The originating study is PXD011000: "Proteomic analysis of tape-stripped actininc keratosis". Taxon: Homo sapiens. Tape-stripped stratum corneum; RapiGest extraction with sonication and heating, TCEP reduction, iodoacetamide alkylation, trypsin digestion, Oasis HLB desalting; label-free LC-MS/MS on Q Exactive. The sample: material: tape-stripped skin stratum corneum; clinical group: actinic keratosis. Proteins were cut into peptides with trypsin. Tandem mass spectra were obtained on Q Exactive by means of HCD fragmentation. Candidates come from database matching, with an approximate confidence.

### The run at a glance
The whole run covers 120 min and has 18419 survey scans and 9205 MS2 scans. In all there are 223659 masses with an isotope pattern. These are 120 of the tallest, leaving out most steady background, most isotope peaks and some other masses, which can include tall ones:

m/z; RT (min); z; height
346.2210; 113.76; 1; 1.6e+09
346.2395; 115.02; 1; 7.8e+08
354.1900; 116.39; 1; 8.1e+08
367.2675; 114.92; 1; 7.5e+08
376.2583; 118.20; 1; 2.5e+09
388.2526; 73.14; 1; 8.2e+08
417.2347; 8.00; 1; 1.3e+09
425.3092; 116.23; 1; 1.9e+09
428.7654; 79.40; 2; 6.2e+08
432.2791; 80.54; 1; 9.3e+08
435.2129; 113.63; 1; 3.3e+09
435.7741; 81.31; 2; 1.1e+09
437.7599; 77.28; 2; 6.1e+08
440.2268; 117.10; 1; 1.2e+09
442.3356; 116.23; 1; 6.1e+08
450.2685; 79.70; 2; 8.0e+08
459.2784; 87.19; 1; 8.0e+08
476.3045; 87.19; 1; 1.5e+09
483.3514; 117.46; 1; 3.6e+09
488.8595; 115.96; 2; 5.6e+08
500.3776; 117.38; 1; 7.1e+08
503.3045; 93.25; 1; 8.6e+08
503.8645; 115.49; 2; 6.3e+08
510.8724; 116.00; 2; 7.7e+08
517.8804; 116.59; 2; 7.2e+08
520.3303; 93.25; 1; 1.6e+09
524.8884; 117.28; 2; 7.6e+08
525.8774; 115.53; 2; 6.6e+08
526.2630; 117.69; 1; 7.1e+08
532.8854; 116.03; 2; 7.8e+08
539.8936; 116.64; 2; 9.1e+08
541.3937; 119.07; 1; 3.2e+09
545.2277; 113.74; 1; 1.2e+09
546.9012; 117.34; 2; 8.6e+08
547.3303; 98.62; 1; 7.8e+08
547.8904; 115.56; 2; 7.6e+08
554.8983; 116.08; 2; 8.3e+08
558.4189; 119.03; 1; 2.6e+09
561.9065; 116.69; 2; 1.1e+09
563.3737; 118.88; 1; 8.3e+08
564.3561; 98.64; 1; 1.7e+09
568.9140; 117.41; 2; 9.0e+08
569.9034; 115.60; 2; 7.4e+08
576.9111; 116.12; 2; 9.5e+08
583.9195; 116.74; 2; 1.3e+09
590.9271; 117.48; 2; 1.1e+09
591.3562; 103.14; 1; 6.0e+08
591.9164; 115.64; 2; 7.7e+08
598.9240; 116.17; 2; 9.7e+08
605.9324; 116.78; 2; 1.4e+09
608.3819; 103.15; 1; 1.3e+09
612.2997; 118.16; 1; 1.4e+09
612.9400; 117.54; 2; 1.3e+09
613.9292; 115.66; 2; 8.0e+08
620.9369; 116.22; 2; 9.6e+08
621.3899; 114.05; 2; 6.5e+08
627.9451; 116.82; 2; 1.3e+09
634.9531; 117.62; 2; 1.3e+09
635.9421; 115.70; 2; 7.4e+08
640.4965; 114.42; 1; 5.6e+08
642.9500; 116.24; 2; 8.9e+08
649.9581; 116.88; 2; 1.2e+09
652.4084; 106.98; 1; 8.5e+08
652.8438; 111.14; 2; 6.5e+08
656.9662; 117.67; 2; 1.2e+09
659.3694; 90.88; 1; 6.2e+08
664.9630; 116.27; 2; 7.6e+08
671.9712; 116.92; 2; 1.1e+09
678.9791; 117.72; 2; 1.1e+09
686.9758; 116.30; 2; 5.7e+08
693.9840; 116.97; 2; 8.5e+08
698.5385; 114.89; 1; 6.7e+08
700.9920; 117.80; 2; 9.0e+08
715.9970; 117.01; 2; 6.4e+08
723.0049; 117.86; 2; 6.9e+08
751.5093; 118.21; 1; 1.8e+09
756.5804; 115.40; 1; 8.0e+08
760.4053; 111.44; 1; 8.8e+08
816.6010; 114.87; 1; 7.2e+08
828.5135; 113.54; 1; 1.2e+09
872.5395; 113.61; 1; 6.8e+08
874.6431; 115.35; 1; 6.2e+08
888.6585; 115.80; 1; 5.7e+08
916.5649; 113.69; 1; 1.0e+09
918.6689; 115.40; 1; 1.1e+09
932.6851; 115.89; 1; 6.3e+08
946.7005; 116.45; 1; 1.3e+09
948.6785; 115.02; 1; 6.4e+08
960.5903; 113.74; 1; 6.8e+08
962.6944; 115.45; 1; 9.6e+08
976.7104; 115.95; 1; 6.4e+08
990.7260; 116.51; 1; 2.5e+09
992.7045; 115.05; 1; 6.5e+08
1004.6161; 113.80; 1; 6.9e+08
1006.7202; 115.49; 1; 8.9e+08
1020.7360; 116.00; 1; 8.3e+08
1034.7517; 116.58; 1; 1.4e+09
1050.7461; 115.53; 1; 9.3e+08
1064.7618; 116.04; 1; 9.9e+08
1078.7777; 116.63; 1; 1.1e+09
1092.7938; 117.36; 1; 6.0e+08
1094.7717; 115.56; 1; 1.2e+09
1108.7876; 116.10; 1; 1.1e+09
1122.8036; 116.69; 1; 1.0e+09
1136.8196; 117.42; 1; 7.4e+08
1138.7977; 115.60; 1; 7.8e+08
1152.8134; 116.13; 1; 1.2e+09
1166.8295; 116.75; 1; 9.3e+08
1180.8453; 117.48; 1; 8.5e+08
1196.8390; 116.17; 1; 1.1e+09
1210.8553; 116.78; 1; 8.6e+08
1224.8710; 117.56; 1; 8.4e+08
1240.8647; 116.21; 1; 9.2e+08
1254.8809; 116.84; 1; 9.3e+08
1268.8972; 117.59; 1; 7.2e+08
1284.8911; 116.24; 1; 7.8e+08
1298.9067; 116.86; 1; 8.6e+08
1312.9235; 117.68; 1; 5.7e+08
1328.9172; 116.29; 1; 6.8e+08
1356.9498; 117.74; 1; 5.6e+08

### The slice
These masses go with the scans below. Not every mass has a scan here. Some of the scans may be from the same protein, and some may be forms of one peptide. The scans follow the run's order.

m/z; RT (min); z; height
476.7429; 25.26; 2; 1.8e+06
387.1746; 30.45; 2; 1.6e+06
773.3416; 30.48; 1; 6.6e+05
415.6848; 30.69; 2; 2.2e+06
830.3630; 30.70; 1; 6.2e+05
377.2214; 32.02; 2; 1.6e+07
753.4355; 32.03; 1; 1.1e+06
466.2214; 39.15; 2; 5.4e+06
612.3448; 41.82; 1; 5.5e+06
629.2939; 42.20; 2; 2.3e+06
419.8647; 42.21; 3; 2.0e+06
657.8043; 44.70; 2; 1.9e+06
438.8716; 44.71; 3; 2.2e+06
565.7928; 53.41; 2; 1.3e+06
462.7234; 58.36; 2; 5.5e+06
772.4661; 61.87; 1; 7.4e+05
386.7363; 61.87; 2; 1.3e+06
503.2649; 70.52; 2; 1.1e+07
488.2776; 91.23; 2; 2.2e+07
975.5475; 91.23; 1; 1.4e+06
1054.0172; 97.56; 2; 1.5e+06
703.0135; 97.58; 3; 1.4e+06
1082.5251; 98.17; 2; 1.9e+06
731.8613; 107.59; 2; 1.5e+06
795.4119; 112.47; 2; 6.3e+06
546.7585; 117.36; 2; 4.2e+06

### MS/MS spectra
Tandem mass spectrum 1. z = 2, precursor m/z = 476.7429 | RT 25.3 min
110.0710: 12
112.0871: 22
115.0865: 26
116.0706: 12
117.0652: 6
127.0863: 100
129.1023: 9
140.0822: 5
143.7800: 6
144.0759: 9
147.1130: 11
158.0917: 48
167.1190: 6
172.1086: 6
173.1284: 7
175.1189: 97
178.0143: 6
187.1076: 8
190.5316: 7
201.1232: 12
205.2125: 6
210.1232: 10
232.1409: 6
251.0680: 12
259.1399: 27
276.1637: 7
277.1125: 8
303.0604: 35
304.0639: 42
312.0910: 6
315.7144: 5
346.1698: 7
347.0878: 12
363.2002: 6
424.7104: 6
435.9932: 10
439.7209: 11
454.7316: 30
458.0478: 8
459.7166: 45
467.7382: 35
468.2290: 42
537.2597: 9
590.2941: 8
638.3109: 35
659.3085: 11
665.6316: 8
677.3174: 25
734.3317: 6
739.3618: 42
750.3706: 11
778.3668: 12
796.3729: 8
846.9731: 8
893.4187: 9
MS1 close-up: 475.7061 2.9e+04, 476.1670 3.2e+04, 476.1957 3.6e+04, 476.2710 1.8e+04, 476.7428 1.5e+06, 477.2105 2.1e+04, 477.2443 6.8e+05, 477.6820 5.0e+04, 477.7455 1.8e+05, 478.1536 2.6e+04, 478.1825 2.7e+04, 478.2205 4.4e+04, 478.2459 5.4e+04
Candidates, best first:
1. [Carbamidomethyl]-RTTSSSTR (moderate, 70%)
Source protein: Keratin, type II cytoskeletal 1 (KRT1, P04264) (or a close relative), if the peptide is right
Matched peaks: immonium R-NH3 (112.0871); y1-NH3 (158.0917); y1 (175.1189); y2-NH3 (259.1399); y2 (276.1637); y3-NH3 (346.1698); y3 (363.2002); prec-H2O^2 (467.7382); prec-NH3^2 (468.2290); y5 (537.2597); b5 (590.2941); y6 (638.3109); b6-H2O (659.3085); b6 (677.3174); y7 (739.3618); a7 (750.3706); b7 (778.3668)

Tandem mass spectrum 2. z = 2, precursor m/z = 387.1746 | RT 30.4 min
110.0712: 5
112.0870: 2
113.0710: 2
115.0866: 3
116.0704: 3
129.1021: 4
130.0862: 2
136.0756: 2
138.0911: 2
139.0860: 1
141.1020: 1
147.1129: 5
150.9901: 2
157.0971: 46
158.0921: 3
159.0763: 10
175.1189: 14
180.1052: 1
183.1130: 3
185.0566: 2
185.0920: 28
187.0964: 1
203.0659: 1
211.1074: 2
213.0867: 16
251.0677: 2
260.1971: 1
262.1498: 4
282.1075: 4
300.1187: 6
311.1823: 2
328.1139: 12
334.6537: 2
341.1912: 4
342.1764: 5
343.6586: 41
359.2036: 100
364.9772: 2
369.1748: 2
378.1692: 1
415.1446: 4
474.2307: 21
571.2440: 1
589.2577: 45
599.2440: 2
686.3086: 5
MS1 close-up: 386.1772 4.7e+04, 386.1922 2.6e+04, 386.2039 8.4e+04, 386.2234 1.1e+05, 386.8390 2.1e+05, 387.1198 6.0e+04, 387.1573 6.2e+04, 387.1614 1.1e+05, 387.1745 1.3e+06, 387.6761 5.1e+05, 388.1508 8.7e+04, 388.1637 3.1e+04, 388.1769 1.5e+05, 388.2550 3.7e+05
Candidates, best first:
1. SPDDPSR (very strong, 99%)
Source protein: Alpha-enolase (ENO1, P06733)
Matched peaks: immonium R-NH3 (112.0870); a2 (157.0971); y1-NH3 (158.0921); y1 (175.1189); b2 (185.0920); int(PD) (213.0867); y2 (262.1498); b3-H2O (282.1075); b3 (300.1187); int(PDD) (328.1139); y6-H2O^2 (334.6537); y3-H2O (341.1912); y3-NH3 (342.1764); y6^2 (343.6586); y3 (359.2036); prec-H2O^2 (378.1692); b4 (415.1446); y4 (474.2307); y5-H2O (571.2440); y5 (589.2577); y6 (686.3086)

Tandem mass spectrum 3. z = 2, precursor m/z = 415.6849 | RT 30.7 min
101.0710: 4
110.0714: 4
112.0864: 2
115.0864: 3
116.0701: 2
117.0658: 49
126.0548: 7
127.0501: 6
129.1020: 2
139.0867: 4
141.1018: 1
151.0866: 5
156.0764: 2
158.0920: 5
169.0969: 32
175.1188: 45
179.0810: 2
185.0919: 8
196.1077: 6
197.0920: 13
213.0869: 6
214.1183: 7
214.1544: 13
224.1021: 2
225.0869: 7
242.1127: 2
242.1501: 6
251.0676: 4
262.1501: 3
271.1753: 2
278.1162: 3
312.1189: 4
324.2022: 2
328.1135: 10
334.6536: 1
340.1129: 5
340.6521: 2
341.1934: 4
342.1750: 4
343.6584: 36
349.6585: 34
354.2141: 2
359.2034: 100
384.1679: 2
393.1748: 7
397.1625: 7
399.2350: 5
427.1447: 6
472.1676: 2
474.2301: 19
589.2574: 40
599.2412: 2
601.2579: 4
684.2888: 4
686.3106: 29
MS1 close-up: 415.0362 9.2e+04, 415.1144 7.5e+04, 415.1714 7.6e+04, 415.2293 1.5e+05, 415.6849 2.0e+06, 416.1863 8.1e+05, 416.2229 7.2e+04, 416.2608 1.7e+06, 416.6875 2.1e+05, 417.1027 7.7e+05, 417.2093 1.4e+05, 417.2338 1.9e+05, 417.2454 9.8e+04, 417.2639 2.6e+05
Compared with scan 2, the neutral mass is about 57.02 Da heavier. Shared peaks include scan 2's y1, y2, y3, y4, y5, y6 and y6^2. Shifted by that mass: scan 2's b2 to 242.1127, b4 to 472.1676.
Candidates, best first:
1. [Carbamidomethyl]-SPDDPSR (strong, 85%)
Source protein: Alpha-enolase (ENO1, P06733)
Matched peaks: immonium R-NH3 (112.0864); a1 (117.0658); y1-NH3 (158.0920); y1 (175.1188); int(PS) (185.0919); int(PD) (213.0869); a2 (214.1183); b2-H2O (224.1021); b2 (242.1127); y2 (262.1501); int(PDD) (328.1135); y6-H2O^2 (334.6536); y3-H2O (341.1934); y3-NH3 (342.1750); y6^2 (343.6584); y3 (359.2034); b4 (472.1676); y4 (474.2301); y5 (589.2574); y6 (686.3106)

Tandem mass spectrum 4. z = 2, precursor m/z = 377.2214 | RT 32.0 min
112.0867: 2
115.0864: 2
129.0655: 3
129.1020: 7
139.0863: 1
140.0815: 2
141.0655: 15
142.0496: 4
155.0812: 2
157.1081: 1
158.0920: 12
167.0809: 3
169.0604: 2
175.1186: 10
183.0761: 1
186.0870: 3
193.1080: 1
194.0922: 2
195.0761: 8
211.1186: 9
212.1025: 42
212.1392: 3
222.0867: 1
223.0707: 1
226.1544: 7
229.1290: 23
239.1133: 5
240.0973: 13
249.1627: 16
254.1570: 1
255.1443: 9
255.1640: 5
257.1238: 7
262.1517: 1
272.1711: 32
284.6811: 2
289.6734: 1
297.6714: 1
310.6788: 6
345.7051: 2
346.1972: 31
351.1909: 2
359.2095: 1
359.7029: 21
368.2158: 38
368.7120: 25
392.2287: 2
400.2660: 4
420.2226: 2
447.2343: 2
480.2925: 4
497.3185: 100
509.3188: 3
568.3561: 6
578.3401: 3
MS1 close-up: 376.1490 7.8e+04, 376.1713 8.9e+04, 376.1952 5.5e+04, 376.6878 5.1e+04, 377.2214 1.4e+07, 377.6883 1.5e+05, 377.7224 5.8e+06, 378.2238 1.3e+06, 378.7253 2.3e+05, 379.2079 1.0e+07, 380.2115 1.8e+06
Candidates, best first:
1. QGAPKPR (very strong, 98%)
Source protein: Pre-mRNA-splicing factor SYF1 (XAB2, Q9HCS7)
Matched peaks: immonium R-NH3 (112.0867); int(GA) (129.0655); y1-H2O (157.1081); a2 (158.0920); b2-NH3 (169.0604); y1 (175.1186); b2 (186.0870); int(PK) (226.1544); a3 (229.1290); b3-H2O (239.1133); b3-NH3 (240.0973); y4^2 (249.1627); y2-NH3 (255.1443); b3 (257.1238); y2 (272.1711); y5^2 (284.6811); prec-H2O^2 (368.2158); prec-NH3^2 (368.7120); y3 (400.2660); y4-NH3 (480.2925); y4 (497.3185); y5 (568.3561)

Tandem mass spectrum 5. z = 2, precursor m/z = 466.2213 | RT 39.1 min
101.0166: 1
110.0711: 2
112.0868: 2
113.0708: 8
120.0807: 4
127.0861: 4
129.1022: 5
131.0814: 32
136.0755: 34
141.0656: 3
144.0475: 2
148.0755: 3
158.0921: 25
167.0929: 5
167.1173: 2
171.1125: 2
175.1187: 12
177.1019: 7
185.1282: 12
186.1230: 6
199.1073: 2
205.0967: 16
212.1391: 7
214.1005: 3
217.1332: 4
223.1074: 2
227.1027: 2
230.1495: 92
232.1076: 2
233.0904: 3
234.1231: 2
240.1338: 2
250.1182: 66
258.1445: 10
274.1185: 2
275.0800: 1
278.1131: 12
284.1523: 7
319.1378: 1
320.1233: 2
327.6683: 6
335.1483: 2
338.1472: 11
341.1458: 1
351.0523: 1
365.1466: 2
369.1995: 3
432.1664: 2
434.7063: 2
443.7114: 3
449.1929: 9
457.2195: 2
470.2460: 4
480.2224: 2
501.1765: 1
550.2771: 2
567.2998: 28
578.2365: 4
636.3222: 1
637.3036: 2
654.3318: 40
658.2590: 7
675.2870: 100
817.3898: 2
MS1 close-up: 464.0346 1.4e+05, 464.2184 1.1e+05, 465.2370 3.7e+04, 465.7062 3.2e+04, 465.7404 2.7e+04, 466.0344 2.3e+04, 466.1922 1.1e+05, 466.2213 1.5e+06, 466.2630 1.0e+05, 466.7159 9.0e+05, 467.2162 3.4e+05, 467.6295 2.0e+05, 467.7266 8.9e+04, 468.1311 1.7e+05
Candidates, best first:
1. NYADH[Carbamidomethyl]VR (very weak, 35%)
Source protein: Oxaloacetate tautomerase FAHD1, mitochondrial (FAHD1, Q6P587), if the peptide is right
Matched peaks: immonium H (110.0711); immonium R-NH3 (112.0868); immonium Y (136.0755); y1-NH3 (158.0921); y1 (175.1187); a2 (250.1182); b2 (278.1131); y5^2 (327.6683); prec-H2O^2 (457.2195); int(ADH[Carbamidomethyl]V) (480.2224); y5-H2O (636.3222); y5-NH3 (637.3036); y5 (654.3318); b5 (658.2590); y6 (817.3898)

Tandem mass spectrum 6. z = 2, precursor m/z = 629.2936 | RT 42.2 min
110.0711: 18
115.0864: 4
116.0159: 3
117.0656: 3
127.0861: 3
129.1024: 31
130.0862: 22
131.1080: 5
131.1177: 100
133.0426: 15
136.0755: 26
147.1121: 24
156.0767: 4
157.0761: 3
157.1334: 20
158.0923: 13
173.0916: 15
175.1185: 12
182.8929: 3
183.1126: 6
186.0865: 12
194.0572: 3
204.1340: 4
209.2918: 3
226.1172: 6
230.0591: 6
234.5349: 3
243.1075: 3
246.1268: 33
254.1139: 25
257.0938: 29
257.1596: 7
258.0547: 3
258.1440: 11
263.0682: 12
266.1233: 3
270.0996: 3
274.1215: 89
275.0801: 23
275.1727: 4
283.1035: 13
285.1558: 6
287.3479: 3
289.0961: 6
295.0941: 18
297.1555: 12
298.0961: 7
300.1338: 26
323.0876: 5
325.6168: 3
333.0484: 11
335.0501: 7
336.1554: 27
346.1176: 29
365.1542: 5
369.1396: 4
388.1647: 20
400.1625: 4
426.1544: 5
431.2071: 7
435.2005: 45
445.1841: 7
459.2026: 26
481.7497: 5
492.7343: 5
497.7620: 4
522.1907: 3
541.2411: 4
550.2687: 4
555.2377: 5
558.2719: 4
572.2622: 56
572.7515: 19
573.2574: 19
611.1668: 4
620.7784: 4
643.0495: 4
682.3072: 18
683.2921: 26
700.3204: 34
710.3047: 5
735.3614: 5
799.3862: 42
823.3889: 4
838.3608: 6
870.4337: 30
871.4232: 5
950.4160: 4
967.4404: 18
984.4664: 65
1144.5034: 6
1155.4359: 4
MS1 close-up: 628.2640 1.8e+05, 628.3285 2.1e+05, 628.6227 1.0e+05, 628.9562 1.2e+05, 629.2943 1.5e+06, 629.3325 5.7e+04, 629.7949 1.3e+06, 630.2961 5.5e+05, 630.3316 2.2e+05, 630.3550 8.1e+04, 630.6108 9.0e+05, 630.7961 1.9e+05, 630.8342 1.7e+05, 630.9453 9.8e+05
Candidates, best first:
1. LC[Carbamidomethyl]NAVQHC[Carbamidomethyl]QK (very strong, 99%)
Source protein: Proactivator polypeptide-like 1 (PSAPL1, Q6NUJ1)
Matched peaks: immonium H (110.0711); y1-H2O (129.1024); y1-NH3 (130.0862); immonium C(cam) (133.0426); y1 (147.1121); int(NA-CO) (158.0923); int(NA) (186.0865); a2 (246.1268); y2-H2O (257.1596); y2-NH3 (258.1440); int(QH) (266.1233); int(HC[Carbamidomethyl]-CO) (270.0996); b2 (274.1215); int(C[Carbamidomethyl]N) (275.0801); y2 (275.1727); int(NAV) (285.1558); int(C[Carbamidomethyl]Q) (289.0961); int(HC[Carbamidomethyl]) (298.0961); int(C[Carbamidomethyl]NA) (346.1176); b3 (388.1647); int(QHC[Carbamidomethyl]) (426.1544); a4 (431.2071); y3 (435.2005); int(C[Carbamidomethyl]NAV) (445.1841); b4 (459.2026); y8^2 (492.7343); b5-NH3 (541.2411); y4-NH3 (555.2377); b5 (558.2719); y4 (572.2622); y9^2 (572.7515); y9^2 isotope (573.2574); prec-NH3^2 (620.7784); y5-NH3 (683.2921); y5 (700.3204); y6 (799.3862); b7 (823.3889); y7 (870.4337); y8-NH3 (967.4404); y8 (984.4664); y9 (1144.5034)

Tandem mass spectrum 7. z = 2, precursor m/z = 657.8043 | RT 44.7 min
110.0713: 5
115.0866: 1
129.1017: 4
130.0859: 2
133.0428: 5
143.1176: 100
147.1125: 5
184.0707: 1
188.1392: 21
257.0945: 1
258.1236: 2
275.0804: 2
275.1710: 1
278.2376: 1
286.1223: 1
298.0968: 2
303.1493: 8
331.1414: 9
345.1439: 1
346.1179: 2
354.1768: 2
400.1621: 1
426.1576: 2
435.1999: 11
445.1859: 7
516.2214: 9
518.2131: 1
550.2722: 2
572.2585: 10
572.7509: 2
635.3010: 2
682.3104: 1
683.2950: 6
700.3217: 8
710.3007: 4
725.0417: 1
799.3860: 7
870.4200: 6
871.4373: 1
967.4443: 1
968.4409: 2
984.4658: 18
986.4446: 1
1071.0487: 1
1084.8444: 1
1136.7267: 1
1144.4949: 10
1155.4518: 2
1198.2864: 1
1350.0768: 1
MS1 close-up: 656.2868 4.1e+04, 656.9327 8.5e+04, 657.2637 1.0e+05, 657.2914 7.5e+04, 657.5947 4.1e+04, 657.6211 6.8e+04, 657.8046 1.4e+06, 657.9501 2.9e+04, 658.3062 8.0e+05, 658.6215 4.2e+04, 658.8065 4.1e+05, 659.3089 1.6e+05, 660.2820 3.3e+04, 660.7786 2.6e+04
Compared with scan 6, this peptide measures about 57.02 Da heavier. Shared peaks include scan 6's y3, y4, y5, y6, y7, y8, y9 and y9^2. Shifted by that mass: scan 6's b2 to 331.1414, b3 to 445.1859, b4 to 516.2214.
Candidates, best first:
1. [Carbamidomethyl]-LC[Carbamidomethyl]NAVQHC[Carbamidomethyl]QK (strong, 85%)
Source protein: Proactivator polypeptide-like 1 (PSAPL1, Q6NUJ1)
Matched peaks: immonium H (110.0713); y1-H2O (129.1017); y1-NH3 (130.0859); immonium C(cam) (133.0428); a1 (143.1176); y1 (147.1125); int(C[Carbamidomethyl]N) (275.0804); y2 (275.1710); int(HC[Carbamidomethyl]) (298.0968); a2 (303.1493); b2 (331.1414); int(C[Carbamidomethyl]NA) (346.1179); int(QHC[Carbamidomethyl]) (426.1576); y3 (435.1999); b3 (445.1859); b4 (516.2214); y4 (572.2585); y9^2 (572.7509); y5-NH3 (683.2950); y5 (700.3217); y6 (799.3860); y7 (870.4200); y8-NH3 (967.4443); y8 (984.4658); y9 (1144.4949)

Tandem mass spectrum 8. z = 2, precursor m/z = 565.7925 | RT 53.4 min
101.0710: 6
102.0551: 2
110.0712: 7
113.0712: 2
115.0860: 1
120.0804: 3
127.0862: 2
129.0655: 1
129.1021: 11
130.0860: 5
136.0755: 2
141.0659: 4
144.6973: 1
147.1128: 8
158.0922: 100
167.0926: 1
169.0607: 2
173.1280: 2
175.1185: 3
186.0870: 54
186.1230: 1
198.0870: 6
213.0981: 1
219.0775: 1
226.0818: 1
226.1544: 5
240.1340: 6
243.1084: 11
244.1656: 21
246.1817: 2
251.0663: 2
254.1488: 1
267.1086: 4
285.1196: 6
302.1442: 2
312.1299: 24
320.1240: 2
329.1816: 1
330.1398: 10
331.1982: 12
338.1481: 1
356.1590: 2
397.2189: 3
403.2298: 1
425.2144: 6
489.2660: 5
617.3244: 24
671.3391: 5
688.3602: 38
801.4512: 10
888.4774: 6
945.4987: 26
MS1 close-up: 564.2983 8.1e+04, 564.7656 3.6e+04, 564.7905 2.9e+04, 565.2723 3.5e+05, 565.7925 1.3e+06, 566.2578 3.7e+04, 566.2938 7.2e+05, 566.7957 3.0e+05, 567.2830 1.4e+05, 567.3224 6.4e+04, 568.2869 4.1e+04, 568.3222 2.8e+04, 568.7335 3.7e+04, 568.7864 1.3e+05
Candidates, best first:
1. [Carbamidomethyl]-GAGSIAGASASPK (moderate, 70%)
Source protein: Desmoplakin (DSP, P15924), if the peptide is right
Matched peaks: int(AG-CO) (101.0710); int(AG) (129.0655); y1-H2O (129.1021); y1-NH3 (130.0860); y1 (147.1128); a2 (158.0922); b2 (186.0870); y2-H2O (226.1544); b3 (243.1084); y2 (244.1656); a4 (302.1442); b4-H2O (312.1299); int(AGSI) (329.1816); b4 (330.1398); y3 (331.1982); b5-H2O (425.2144); y5 (489.2660); y7 (617.3244); y8-NH3 (671.3391); y8 (688.3602); y9 (801.4512); y10 (888.4774); y11 (945.4987)

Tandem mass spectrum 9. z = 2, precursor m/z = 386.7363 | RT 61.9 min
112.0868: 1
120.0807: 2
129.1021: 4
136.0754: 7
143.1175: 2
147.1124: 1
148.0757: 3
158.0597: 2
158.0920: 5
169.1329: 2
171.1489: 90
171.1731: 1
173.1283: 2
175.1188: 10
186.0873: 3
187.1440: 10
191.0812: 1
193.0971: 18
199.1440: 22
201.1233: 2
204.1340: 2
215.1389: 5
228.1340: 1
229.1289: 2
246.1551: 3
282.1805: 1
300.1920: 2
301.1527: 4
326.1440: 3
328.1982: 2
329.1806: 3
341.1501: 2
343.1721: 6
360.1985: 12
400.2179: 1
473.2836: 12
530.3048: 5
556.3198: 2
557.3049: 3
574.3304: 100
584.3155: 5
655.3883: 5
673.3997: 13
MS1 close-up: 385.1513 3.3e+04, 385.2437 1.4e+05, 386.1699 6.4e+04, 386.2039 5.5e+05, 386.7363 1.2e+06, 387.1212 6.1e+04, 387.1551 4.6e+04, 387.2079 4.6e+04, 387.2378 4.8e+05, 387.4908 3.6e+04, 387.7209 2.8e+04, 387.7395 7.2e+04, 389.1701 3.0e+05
Candidates, best first:
1. VVTLNAR (very strong, 99%)
Source protein: Sialidase-2 (NEU2, Q9Y3R4)
Matched peaks: immonium R-NH3 (112.0868); y1-NH3 (158.0920); a2 (171.1489); int(VT-CO) (173.1283); y1 (175.1188); int(NA) (186.0873); int(TL-CO) (187.1440); b2 (199.1440); int(VT) (201.1233); int(TL) (215.1389); int(LN) (228.1340); y2-NH3 (229.1289); y2 (246.1551); b3-H2O (282.1805); b3 (300.1920); y6-H2O^2 (328.1982); int(TLN) (329.1806); y3-NH3 (343.1721); y3 (360.1985); int(TLNA) (400.2179); y4 (473.2836); y5-H2O (556.3198); y5-NH3 (557.3049); y5 (574.3304); y6-H2O (655.3883); y6 (673.3997)

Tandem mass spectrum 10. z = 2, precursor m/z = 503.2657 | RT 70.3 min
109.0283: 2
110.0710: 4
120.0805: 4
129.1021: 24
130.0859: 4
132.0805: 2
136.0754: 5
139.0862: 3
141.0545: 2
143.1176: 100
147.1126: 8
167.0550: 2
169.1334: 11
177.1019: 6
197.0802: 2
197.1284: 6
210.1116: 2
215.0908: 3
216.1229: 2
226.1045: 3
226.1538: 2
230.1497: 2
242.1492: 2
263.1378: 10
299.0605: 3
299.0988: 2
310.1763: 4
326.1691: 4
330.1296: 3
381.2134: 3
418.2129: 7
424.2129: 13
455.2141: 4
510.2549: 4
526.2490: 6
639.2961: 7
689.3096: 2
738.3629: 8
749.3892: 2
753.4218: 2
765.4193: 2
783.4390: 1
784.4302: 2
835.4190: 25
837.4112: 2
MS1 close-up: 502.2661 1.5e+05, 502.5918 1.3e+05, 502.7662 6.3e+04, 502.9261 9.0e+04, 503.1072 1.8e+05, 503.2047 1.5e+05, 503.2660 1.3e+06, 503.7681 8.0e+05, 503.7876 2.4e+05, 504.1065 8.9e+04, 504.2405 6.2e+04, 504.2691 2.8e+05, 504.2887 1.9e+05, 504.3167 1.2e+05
Candidates, best first: no peptide assigned

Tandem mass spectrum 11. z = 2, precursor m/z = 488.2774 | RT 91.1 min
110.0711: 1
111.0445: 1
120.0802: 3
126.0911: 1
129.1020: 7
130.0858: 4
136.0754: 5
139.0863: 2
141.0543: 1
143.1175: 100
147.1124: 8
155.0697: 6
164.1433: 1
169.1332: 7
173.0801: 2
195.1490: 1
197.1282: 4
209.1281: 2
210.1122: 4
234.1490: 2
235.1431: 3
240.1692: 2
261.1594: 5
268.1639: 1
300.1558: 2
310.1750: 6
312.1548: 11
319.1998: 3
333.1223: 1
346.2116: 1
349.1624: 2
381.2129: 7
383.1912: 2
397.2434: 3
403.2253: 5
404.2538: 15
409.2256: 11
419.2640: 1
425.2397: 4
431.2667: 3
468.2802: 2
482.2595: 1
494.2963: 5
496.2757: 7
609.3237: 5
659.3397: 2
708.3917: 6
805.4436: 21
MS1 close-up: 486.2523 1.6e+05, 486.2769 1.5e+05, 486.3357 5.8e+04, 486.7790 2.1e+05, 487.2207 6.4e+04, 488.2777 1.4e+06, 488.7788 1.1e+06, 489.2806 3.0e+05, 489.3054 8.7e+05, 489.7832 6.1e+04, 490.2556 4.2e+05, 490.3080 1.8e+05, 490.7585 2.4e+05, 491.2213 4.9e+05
Candidates, best first:
1. [Carbamidomethyl]-LPVDIAYK (strong, 90%)
Source protein: Desmoplakin (DSP, P15924)
Matched peaks: y1-H2O (129.1020); y1-NH3 (130.0858); immonium Y (136.0754); a1 (143.1175); y1 (147.1124); int(PV-CO) (169.1332); int(PV) (197.1282); a2 (240.1692); b2 (268.1639); int(DIA) (300.1558); y2 (310.1750); int(PVD) (312.1548); y3 (381.2129); y7^2 (403.2253); int(PVDI) (425.2397); b4 (482.2595); y4 (494.2963); int(PVDIA) (496.2757); y5 (609.3237); int(PVDIAY) (659.3397); y6 (708.3917); y7 (805.4436)

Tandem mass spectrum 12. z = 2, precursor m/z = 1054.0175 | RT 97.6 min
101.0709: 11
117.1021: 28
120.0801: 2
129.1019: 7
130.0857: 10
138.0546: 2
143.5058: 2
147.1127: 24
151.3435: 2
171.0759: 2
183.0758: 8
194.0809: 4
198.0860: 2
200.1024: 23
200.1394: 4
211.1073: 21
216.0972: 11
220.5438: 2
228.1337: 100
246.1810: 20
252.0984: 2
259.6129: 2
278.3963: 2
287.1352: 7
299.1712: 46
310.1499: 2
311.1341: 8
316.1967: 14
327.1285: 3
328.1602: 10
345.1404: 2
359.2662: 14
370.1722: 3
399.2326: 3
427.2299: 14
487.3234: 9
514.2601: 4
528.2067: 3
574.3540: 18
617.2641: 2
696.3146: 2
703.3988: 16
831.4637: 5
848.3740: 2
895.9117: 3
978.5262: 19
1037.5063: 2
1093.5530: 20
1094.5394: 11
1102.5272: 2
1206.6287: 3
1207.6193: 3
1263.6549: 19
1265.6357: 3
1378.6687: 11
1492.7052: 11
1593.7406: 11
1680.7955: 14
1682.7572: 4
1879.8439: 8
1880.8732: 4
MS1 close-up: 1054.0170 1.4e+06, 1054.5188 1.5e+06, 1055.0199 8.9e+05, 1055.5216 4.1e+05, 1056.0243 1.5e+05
Candidates, best first:
1. VQAQSTNDGLDFQESQLVK (very strong, 99%)
Source protein: Sialidase-2 (NEU2, Q9Y3R4)
Matched peaks: immonium Q (101.0709); immonium F (120.0801); y1-H2O (129.1019); y1-NH3 (130.0857); y1 (147.1127); int(QS-H2O) (198.0860); int(QA) (200.1024); a2 (200.1394); b2-NH3 (211.1073); int(QS) (216.0972); b2 (228.1337); y2 (246.1810); int(AQS) (287.1352); b3 (299.1712); int(QES-H2O) (327.1285); int(QAQ) (328.1602); int(QES) (345.1404); y3 (359.2662); a4 (399.2326); b4 (427.2299); y4 (487.3234); b5 (514.2601); y5 (574.3540); y6 (703.3988); y7 (831.4637); y8 (978.5262); y9 (1093.5530); y10 (1206.6287); y11 (1263.6549); y12 (1378.6687); y15 (1680.7955)

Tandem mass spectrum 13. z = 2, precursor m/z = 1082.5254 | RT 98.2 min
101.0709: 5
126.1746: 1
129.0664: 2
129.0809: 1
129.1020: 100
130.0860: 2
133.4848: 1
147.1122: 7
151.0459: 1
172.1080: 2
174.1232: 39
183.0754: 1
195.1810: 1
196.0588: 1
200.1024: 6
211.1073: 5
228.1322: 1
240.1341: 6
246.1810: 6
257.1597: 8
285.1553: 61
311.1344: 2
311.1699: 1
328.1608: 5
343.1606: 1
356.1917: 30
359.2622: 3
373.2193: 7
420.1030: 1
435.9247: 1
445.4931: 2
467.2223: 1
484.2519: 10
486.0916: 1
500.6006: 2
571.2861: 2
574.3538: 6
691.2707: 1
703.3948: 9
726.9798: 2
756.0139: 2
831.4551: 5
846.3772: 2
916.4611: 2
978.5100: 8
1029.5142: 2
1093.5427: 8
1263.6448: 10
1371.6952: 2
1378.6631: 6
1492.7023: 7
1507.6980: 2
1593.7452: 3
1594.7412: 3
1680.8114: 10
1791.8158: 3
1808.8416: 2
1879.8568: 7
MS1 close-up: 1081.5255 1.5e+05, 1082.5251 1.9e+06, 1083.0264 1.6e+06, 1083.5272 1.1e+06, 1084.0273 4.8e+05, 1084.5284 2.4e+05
Compared with scan 12, this peptide measures about 57.02 Da heavier. Recurring here: that scan's y5, y6, y7, y8, y9, y11, y12 and y15. Shifted by that mass: scan 12's b2 to 285.1553, b3 to 356.1917, b4 to 484.2519, b5 to 571.2861.
Candidates, best first:
1. [Carbamidomethyl]-VQAQSTNDGLDFQESQLVK (moderate, 70%)
Source protein: Sialidase-2 (NEU2, Q9Y3R4), if the peptide is right
Matched peaks: immonium Q (101.0709); a1 (129.1020); y1-NH3 (130.0860); y1 (147.1122); int(QA-CO) (172.1080); int(QA) (200.1024); y2 (246.1810); a2 (257.1597); b2 (285.1553); int(QAQ) (328.1608); b3 (356.1917); y3 (359.2622); b4-NH3 (467.2223); b4 (484.2519); b5 (571.2861); y5 (574.3538); y6 (703.3948); y7 (831.4551); y8 (978.5100); y9 (1093.5427); y11 (1263.6448); y12 (1378.6631); y13 (1492.7023); y14 (1593.7452); y14 isotope (1594.7412); y15 (1680.8114); y16-NH3 (1791.8158); y16 (1808.8416)

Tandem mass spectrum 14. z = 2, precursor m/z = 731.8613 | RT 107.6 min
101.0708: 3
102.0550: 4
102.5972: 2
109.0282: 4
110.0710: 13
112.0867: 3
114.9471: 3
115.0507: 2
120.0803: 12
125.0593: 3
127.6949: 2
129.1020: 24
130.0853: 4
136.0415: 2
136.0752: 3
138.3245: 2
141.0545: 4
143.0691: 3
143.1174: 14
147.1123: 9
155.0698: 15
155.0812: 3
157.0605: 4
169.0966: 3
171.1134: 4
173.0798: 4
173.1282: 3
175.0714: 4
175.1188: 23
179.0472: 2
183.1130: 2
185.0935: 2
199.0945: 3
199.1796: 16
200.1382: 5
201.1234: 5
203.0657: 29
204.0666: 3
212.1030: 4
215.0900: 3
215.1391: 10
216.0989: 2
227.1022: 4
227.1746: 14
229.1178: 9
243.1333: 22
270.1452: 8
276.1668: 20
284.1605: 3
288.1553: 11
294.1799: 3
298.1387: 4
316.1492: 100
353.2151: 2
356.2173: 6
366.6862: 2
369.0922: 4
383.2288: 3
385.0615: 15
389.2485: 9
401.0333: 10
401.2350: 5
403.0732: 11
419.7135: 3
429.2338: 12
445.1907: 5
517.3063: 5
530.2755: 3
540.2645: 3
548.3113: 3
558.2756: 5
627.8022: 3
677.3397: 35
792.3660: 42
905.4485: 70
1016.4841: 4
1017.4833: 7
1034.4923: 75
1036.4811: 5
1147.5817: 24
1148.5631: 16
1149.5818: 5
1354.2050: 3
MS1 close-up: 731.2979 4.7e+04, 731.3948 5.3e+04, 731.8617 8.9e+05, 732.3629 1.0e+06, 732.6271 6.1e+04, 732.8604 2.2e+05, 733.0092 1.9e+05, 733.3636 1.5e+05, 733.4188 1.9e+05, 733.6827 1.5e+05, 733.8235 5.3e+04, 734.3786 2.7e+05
Candidates, best first:
1. SDLLELDC[Carbamidomethyl]QLTR (very strong, 99%)
Source protein: Lysophospholipase D GDPD3 (GDPD3, Q7L5L3)
Matched peaks: immonium Q (101.0708); immonium E (102.0550); immonium R-NH3 (112.0867); a2 (175.0714); y1 (175.1188); int(LL-CO) (199.1796); int(DL-CO) (201.1234); b2 (203.0657); b2 isotope (204.0666); int(LT) (215.1391); int(LL) (227.1746); int(DL) (229.1178); int(LE) (243.1333); y2 (276.1668); a3 (288.1553); b3-H2O (298.1387); b3 (316.1492); int(LLE) (356.2173); y3 (389.2485); b4 (429.2338); y4 (517.3063); b5-H2O (540.2645); b5 (558.2756); y5 (677.3397); y6 (792.3660); y7 (905.4485); y8-H2O (1016.4841); y8 (1034.4923); y9 (1147.5817)

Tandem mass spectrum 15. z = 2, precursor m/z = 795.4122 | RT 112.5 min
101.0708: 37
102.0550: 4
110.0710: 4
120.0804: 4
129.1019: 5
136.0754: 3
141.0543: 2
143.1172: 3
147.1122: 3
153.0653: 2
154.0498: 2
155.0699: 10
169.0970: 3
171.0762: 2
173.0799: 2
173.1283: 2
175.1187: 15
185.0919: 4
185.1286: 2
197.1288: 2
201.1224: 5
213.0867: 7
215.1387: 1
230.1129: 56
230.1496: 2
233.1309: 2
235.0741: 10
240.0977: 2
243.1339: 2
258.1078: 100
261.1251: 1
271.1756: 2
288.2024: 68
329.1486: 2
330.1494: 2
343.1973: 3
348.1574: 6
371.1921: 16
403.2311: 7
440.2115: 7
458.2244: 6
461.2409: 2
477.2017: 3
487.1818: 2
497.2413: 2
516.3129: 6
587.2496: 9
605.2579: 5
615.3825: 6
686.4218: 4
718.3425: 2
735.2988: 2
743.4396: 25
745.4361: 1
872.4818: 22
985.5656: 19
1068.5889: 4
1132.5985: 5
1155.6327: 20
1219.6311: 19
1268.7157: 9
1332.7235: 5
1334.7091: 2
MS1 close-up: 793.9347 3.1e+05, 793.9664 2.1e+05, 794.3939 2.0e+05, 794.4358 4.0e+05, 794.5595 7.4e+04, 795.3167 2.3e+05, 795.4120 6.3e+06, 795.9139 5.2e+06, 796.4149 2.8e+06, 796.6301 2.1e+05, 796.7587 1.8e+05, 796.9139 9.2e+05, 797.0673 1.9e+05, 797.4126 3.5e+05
Candidates, best first:
1. [Carbamidomethyl]-AEISM[Oxidation]LEGAVLDIR (moderate, 65%)
2. AE[Carbamidomethyl]ISM[Oxidation]LEGAVLDIR (very weak, 5%)
Same sequence; the site is what is uncertain.
Source protein: Glutathione S-transferase class-mu 26 kDa isozyme (P08515, Schistosoma japonicum), if the peptide is right
Matched peaks for the leading candidate: a1 (101.0708); immonium E (102.0550); int(IS-CO) (173.1283); y1 (175.1187); int(IS) (201.1224); int(EI-CO) (215.1387); a2 (230.1129); int(M[Oxidation]L-CO) (233.1309); int(SM[Oxidation]) (235.0741); b2-H2O (240.0977); int(EI) (243.1339); b2 (258.1078); int(M[Oxidation]L) (261.1251); y2-NH3 (271.1756); y2 (288.2024); int(ISM[Oxidation]-H2O) (330.1494); a3 (343.1973); int(ISM[Oxidation]) (348.1574); b3 (371.1921); y3 (403.2311); b4-H2O (440.2115); b4 (458.2244); int(ISM[Oxidation]L) (461.2409); int(EISM[Oxidation]) (477.2017); y4 (516.3129); b5-H2O (587.2496); b5 (605.2579); y5 (615.3825); y6 (686.4218); b6 (718.3425); y7 (743.4396); y8 (872.4818); y9 (985.5656); y10 (1132.5985); y11-CH4SO (1155.6327); y11 (1219.6311); y12-CH4SO (1268.7157); y12 (1332.7235)

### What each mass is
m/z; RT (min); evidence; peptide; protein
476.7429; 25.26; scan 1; [Carbamidomethyl]-RTTSSSTR (uncertain); KRT1 (or a close relative), if the peptide is right
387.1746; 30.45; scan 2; SPDDPSR; ENO1
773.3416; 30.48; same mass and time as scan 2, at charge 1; SPDDPSR; ENO1
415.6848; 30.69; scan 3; [Carbamidomethyl]-SPDDPSR; ENO1
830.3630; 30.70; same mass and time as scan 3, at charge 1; [Carbamidomethyl]-SPDDPSR; ENO1
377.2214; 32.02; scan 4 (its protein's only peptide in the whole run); QGAPKPR; XAB2 (rests on one peptide)
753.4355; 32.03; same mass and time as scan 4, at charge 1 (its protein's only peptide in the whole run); QGAPKPR; XAB2 (rests on one peptide)
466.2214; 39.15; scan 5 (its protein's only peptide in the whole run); NYADH[Carbamidomethyl]VR (only a guess); FAHD1, if the peptide is right (rests on one peptide)
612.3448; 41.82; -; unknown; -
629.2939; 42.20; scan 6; LC[Carbamidomethyl]NAVQHC[Carbamidomethyl]QK; PSAPL1
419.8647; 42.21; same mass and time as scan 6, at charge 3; LC[Carbamidomethyl]NAVQHC[Carbamidomethyl]QK; PSAPL1
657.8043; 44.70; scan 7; [Carbamidomethyl]-LC[Carbamidomethyl]NAVQHC[Carbamidomethyl]QK; PSAPL1
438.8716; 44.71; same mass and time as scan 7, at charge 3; [Carbamidomethyl]-LC[Carbamidomethyl]NAVQHC[Carbamidomethyl]QK; PSAPL1
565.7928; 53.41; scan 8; [Carbamidomethyl]-GAGSIAGASASPK (uncertain); DSP, if the peptide is right
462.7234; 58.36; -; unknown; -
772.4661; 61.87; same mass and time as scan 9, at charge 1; VVTLNAR; NEU2
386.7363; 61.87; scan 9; VVTLNAR; NEU2
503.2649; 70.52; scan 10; unknown; -
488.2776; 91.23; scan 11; [Carbamidomethyl]-LPVDIAYK; DSP
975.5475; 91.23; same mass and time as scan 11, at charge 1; [Carbamidomethyl]-LPVDIAYK; DSP
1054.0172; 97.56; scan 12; VQAQSTNDGLDFQESQLVK; NEU2
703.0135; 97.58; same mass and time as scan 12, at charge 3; VQAQSTNDGLDFQESQLVK; NEU2
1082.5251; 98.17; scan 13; [Carbamidomethyl]-VQAQSTNDGLDFQESQLVK (uncertain); NEU2, if the peptide is right
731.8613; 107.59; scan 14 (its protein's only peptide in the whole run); SDLLELDC[Carbamidomethyl]QLTR; GDPD3 (rests on one peptide)
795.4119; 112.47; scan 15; [Carbamidomethyl]-AEISM[Oxidation]LEGAVLDIR (uncertain); Glutathione S-transferase class-mu 26 kDa isozyme (P08515), if the peptide is right
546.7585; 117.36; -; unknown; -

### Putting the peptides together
- Scans 9 and 12: 2 peptides of Sialidase-2 (NEU2, Q9Y3R4). These scans cover residues 231-237 and 244-262 of its 380 residues. Scan 13 may belong here too.